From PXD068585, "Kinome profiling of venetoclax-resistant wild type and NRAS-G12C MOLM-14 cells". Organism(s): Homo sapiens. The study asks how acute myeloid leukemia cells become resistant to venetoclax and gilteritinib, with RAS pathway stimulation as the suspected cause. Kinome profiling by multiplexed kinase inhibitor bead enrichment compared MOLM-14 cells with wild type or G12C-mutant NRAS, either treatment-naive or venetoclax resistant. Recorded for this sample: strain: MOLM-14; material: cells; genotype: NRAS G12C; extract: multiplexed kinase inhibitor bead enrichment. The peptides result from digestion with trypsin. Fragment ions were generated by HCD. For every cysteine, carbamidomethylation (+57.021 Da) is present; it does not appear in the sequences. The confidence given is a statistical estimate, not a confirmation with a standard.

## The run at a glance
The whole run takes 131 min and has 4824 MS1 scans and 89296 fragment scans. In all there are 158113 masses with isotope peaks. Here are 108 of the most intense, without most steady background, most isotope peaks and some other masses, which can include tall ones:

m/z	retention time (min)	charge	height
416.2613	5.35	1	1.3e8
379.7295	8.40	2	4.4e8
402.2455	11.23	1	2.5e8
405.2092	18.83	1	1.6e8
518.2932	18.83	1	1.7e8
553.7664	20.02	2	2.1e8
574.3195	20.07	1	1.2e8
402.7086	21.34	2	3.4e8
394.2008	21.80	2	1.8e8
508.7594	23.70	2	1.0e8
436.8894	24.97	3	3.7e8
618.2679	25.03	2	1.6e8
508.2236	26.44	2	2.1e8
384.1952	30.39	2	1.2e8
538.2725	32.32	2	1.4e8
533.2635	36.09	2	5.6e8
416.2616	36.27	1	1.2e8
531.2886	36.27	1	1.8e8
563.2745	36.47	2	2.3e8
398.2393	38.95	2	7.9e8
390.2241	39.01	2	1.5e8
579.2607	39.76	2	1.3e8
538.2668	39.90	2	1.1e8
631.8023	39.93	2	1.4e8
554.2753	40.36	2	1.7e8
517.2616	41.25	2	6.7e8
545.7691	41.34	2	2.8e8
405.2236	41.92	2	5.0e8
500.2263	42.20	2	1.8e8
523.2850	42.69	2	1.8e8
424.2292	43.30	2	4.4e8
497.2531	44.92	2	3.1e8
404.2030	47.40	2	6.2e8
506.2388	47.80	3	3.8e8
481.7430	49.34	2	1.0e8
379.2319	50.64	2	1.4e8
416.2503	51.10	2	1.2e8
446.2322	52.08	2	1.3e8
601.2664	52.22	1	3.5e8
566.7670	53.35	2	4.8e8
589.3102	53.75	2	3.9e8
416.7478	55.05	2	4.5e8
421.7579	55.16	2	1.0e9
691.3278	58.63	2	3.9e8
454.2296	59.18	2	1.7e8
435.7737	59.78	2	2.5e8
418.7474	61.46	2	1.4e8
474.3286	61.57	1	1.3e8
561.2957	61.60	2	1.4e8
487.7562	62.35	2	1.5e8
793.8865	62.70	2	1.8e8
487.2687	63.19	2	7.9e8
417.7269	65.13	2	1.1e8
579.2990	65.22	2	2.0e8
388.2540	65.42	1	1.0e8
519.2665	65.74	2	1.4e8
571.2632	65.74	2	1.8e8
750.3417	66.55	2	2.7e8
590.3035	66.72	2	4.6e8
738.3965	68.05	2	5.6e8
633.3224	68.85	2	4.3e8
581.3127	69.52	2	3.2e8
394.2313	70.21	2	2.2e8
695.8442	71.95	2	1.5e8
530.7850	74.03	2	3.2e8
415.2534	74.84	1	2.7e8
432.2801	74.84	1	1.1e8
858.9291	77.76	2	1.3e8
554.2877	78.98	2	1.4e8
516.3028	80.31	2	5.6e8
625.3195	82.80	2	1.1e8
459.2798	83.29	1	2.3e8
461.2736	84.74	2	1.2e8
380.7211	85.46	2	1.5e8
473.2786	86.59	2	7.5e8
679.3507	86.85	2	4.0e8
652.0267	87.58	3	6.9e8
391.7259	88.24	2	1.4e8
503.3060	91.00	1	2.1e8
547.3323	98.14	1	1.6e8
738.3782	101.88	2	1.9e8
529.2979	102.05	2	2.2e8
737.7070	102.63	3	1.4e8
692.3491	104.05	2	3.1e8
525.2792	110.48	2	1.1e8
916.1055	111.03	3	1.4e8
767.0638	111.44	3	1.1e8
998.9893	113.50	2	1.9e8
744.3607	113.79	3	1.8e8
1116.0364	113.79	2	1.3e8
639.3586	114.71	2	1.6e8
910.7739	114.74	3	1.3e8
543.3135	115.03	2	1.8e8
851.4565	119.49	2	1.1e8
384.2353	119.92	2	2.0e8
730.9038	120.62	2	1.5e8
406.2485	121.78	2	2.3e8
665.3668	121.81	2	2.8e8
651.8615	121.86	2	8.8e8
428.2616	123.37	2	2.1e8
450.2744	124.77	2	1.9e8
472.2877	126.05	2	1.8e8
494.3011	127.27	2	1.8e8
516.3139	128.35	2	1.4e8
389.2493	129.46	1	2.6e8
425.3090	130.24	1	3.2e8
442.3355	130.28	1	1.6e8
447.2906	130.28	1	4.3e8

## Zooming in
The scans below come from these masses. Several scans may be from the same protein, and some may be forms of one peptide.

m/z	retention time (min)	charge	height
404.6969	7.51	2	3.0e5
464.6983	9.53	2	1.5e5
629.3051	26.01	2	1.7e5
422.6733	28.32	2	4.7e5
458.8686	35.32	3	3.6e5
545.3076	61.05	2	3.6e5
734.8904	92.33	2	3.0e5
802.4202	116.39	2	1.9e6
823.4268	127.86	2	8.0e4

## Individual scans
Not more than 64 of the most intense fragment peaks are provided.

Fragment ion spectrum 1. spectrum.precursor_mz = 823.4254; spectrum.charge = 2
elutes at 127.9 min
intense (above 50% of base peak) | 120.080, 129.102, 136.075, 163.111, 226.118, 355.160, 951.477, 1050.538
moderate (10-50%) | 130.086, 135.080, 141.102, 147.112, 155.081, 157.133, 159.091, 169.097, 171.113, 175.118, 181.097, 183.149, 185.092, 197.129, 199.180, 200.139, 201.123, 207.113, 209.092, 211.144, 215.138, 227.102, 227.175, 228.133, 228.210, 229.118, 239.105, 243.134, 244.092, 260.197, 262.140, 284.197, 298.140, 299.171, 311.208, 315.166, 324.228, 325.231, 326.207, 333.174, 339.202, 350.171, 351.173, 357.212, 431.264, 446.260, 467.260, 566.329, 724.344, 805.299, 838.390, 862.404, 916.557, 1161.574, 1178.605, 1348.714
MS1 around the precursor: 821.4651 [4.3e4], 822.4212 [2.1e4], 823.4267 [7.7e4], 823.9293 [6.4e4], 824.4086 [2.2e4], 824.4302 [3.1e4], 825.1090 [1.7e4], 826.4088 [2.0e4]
Ion assignments: y1-H2O 129.102 | y1-NH3 130.086 | Imm-Y 136.075 | y1 147.112 | b2-H2O 209.092 | int. PAG 226.118 | b2 227.102 | y2 262.140 | b3 298.140 | int. GLQ 299.171 | y3-H2O 315.166 | y3 333.174 | int. PAGL 339.202 | b4 355.160 | y4 446.260 | int. PAGLQ 467.260 | int. PAGLQV 566.329 | y6 724.344 | y7 838.390 | y8 951.477 | y9 1050.538 | y10-NH3 1161.574 | y10 1178.605 | y12 1348.714
Peptide candidates:
- [Acetyl]-SPAGLQVLNDYLADK 0.85
Protein: Elongation factor 1-beta (EEF1B2, P24534)

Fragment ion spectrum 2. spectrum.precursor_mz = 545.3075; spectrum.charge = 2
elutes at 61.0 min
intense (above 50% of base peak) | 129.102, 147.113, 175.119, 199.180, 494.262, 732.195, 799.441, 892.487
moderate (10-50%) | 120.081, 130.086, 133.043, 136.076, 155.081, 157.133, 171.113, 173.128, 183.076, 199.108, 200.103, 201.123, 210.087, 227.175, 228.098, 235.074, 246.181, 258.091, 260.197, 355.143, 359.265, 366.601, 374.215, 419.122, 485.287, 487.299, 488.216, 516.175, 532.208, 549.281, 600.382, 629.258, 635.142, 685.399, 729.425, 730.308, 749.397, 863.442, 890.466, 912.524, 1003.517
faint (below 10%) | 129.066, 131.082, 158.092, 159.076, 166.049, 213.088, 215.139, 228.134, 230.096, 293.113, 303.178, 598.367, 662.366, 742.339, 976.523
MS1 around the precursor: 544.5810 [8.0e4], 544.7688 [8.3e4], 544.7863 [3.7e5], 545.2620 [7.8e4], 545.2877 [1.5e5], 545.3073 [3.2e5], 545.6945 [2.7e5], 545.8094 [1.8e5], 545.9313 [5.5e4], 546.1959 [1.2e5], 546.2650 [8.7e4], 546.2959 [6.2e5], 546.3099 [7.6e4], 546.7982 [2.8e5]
Ion assignments: y1-NH3 158.092 | y1 175.119 | a2 199.180 | b2 227.175 | y4 549.281 | y5-CH4SO 598.367 | y5 662.366 | y6-CH4SO 685.399 | y6 749.397 | y7-CH4SO 799.441 | y7 863.442 | y8-CH4SO 912.524 | y8 976.523
Peptide candidates:
- ILNSIQVM[Oxidation]R 0.99
Protein: Ephrin type-B receptor 2 (EPHB2, P29323)

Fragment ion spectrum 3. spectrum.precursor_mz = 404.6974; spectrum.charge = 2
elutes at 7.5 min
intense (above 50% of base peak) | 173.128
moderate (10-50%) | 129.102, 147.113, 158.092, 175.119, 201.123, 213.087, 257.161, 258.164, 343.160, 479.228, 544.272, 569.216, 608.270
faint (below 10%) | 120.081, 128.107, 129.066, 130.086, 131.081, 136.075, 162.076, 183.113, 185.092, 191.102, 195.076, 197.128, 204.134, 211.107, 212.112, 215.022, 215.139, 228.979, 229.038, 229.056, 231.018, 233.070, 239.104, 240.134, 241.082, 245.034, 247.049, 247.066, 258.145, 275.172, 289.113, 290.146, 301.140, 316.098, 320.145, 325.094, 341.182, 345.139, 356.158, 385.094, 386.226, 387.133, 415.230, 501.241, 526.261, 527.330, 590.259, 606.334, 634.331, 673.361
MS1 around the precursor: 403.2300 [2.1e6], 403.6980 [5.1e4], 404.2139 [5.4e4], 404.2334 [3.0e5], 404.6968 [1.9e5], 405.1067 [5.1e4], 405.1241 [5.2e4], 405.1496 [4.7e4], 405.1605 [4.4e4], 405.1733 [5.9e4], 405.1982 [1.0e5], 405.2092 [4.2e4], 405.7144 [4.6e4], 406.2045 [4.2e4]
Ion assignments: y1-H2O 129.102 | y1-NH3 130.086 | y1 147.113 | a2 173.128 | b2-H2O 183.113 | b2 201.123 | y2-H2O 257.161 | y2-NH3 258.145 | y2 275.172 | y4-CH4SO 415.230 | y4 479.228 | y5-CH4SO 544.272 | y5-H2O 590.259 | y5 608.270
Peptide candidates:
- SLEGM[Oxidation]QK 0.95
Protein: Anaphase-promoting complex subunit 7 (ANAPC7, Q9UJX3)

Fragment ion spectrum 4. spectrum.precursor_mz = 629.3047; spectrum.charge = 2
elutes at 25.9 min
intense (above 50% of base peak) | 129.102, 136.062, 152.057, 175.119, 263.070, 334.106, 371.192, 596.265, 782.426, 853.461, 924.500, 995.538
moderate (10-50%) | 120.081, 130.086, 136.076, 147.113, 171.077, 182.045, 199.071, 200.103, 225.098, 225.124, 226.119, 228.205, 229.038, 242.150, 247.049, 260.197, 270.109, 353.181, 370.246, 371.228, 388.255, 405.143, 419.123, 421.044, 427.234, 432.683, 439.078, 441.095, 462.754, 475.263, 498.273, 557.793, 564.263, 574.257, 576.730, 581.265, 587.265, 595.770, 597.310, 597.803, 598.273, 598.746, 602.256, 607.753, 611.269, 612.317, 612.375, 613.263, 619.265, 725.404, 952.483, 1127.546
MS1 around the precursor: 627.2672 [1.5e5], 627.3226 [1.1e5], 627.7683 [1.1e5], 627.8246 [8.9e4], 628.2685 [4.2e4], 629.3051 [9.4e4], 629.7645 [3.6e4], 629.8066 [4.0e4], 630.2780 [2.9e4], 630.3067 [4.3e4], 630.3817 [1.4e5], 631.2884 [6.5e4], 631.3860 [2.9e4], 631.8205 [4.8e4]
Ion assignments: y1 175.119 | b2-CH4SO 199.071 | int. AAG 200.103 | int. AGL 242.150 | b2 263.070 | b3-CH4SO 270.109 | b3 334.106 | b4 405.143 | y8(2+) 427.234 | y9(2+) 462.754 | y4 475.263 | y10(2+) 498.273 | y5 612.317 | y6 725.404 | y7 782.426 | y8 853.461 | y9 924.500 | y10 995.538
Peptide candidates:
- DM[Oxidation]AAAGLHSNVR 0.99
Protein: Anaphase-promoting complex subunit 7 (ANAPC7, Q9UJX3)

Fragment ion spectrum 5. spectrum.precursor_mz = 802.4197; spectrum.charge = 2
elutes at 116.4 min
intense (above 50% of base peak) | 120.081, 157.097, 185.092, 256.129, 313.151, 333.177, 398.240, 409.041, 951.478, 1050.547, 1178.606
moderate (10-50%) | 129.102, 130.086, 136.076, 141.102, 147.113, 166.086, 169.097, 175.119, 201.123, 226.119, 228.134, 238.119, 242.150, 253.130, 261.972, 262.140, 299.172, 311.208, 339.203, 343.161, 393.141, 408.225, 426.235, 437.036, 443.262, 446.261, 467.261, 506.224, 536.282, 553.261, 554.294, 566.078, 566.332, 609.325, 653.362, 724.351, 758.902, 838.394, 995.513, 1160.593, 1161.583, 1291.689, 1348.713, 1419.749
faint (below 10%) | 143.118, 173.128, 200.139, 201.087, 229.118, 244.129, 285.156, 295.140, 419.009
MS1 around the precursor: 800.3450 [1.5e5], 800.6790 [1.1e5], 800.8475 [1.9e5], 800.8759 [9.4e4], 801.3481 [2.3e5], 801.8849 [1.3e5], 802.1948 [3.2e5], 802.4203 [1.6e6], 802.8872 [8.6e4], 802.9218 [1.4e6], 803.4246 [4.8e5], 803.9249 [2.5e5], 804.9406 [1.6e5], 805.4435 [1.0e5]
Relative to scan 1, this peptide measures about 42.01 Da lighter. The peaks in common include that scan's y3, y4, y6, y7, y8, y9, y10 and y12. Moved by the same mass: that scan's b2 to 185.092, b3 to 256.129, b4 to 313.151.
Ion assignments: y1-H2O 129.102 | y1-NH3 130.086 | Imm-Y 136.076 | int. PA-CO 141.102 | y1 147.113 | a2 157.097 | int. PA 169.097 | b2 185.092 | int. PAG 226.119 | a3 228.134 | b3-H2O 238.119 | int. LQ 242.150 | y2-H2O 244.129 | b3 256.129 | y2 262.140 | a4 285.156 | b4-H2O 295.140 | int. GLQ 299.172 | b4 313.151 | y3 333.177 | int. PAGL 339.203 | int. LND 343.161 | int. NDY 393.141 | a5 398.240 | b5-H2O 408.225 | b5 426.235 | y4 446.261 | int. PAGLQ 467.261 | int. LNDY 506.224 | b6-H2O 536.282 | b6 554.294 | int. PAGLQV 566.332 | y5 609.325 | b7 653.362 | y6 724.351 | y14(2+) 758.902 | y7 838.394 | y8 951.478 | b10 995.513 | y9 1050.547 | y10-H2O 1160.593 | y10-NH3 1161.583 | y10 1178.606 | y11 1291.689 | y12 1348.713 | y13 1419.749
Peptide candidates:
- SPAGLQVLNDYLADK 0.99
Protein: Elongation factor 1-beta (EEF1B2, P24534)

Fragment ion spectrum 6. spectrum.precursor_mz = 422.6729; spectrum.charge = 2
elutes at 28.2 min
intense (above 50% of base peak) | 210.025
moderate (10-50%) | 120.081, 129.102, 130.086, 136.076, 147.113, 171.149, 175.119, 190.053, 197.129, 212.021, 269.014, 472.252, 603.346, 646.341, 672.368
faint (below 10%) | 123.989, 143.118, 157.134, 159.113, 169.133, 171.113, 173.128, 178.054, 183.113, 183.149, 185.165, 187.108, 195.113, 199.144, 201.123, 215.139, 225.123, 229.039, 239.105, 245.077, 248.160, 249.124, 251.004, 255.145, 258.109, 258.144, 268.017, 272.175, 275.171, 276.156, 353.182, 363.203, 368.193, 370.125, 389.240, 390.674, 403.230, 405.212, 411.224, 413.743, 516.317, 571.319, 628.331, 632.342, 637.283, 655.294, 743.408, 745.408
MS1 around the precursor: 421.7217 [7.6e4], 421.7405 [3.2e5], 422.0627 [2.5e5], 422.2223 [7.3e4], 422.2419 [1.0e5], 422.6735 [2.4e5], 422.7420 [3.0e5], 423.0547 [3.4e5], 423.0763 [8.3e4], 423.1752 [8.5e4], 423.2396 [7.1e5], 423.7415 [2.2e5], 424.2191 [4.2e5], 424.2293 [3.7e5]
Ion assignments: -
Peptide candidates: not identified

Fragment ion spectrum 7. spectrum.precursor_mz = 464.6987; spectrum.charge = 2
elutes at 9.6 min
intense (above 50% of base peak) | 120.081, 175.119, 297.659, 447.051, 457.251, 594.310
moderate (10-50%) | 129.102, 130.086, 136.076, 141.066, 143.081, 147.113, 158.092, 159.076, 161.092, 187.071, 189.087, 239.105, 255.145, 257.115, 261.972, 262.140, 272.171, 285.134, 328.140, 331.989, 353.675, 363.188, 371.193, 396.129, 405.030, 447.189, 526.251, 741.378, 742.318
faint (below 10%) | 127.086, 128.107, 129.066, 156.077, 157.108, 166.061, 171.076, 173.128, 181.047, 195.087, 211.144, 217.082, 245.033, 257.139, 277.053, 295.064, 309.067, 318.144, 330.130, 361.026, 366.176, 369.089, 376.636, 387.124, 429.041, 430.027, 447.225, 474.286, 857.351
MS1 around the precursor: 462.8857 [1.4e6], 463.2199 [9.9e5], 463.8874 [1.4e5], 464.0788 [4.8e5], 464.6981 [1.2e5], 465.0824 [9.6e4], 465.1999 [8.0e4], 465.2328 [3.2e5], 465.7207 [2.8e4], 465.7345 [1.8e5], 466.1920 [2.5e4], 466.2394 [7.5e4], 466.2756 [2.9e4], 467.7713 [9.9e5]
Ion assignments: y1-H2O 129.102 | y1-NH3 130.086 | Imm-Y 136.076 | y1 147.113 | a2 159.076 | b2 187.071 | y2 262.140 | y3 363.188 | y4 526.251 | y7 857.351
Peptide candidates:
- ADSEYTDK 0.90
Protein: Ephrin type-B receptor 2 (EPHB2, P29323)

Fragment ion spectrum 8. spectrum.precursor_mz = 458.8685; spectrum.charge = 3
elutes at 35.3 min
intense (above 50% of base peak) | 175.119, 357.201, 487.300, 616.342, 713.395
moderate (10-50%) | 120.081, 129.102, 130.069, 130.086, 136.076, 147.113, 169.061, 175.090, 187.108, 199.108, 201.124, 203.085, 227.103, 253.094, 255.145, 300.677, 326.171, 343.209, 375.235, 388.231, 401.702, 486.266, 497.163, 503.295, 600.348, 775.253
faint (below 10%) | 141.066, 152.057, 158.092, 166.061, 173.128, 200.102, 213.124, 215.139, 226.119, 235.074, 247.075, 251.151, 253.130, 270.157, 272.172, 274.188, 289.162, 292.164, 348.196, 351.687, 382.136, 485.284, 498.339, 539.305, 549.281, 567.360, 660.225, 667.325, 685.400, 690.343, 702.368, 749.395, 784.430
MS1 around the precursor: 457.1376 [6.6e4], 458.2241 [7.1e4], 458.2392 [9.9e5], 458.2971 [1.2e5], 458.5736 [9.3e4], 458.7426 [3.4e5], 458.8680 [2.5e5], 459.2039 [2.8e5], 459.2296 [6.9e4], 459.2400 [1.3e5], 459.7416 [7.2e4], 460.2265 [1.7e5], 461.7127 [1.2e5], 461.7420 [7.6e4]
Ion assignments: Imm-Y 136.076 | y1-NH3 158.092 | y1 175.119 | b2 253.094 | y2 274.188 | y5-NH3(2+) 292.164 | y5(2+) 300.677 | y3 375.235 | b3 382.136 | y4-H2O 485.284 | y4-NH3 486.266 | b4 497.163 | y4 503.295 | y5 600.348 | b5 660.225 | b6 775.253
Peptide candidates:
- DHEDYDPQTVR 0.99
Protein: Ubiquitin carboxyl-terminal hydrolase 9X (USP9X, Q93008) (or a close relative)

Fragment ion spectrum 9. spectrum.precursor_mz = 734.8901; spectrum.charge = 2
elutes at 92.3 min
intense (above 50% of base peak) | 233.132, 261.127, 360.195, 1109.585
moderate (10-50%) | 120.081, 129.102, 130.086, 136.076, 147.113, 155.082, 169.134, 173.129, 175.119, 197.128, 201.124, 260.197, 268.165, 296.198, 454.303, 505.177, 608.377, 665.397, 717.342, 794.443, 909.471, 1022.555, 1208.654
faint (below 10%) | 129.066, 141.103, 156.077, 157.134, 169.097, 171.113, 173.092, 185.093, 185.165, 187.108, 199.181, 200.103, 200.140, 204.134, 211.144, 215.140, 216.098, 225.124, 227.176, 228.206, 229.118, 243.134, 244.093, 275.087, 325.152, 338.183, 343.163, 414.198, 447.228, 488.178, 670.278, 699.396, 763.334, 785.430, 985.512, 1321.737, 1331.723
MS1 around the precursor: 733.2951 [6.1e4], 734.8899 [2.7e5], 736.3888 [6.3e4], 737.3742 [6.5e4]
Ion assignments: y1-H2O 129.102 | y1-NH3 130.086 | y1 147.113 | int. GP 155.082 | int. VS-H2O 169.097 | int. SL-CO 173.129 | int. VS 187.108 | b2-CH4SO 197.128 | int. SL 201.124 | int. PI 211.144 | int. LD 229.118 | a2 233.132 | y2 260.197 | b2 261.127 | b3-CH4SO 296.198 | b3 360.195 | b4 447.228 | y4 454.303 | y6 608.377 | y7 665.397 | y8 794.443 | y9 909.471 | y10 1022.555 | y11 1109.585 | y12 1208.654 | y13 1321.737
Peptide candidates:
- M[Oxidation]LVSLDEGPGPPIK 0.99
Protein: Ubiquitin carboxyl-terminal hydrolase 9X (USP9X, Q93008) (or a close relative)

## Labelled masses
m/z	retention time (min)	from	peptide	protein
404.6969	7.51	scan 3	SLEGM[Oxidation]QK	ANAPC7
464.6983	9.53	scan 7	ADSEYTDK	EPHB2
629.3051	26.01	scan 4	DM[Oxidation]AAAGLHSNVR	ANAPC7
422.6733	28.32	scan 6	unlabelled	-
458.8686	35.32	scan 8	DHEDYDPQTVR	USP9X (or a close relative)
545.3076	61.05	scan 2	ILNSIQVM[Oxidation]R	EPHB2
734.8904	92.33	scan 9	M[Oxidation]LVSLDEGPGPPIK	USP9X (or a close relative)
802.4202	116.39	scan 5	SPAGLQVLNDYLADK	EEF1B2
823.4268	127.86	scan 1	[Acetyl]-SPAGLQVLNDYLADK	EEF1B2

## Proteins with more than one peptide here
- Scans 2 and 7: 2 peptides of Ephrin type-B receptor 2 (EPHB2, P29323). These scans cover residues 573-580 and 967-975 of its 1055 residues.
- Scans 3 and 4: 2 peptides of Anaphase-promoting complex subunit 7 (ANAPC7, Q9UJX3). These scans cover residues 9-20 and 511-517 of its 565 residues.
- Scans 8 and 9: 2 peptides of Ubiquitin carboxyl-terminal hydrolase 9X (USP9X, Q93008). These scans cover residues 633-643 and 2206-2219 of its 2554 residues. Each could also come from a close relative.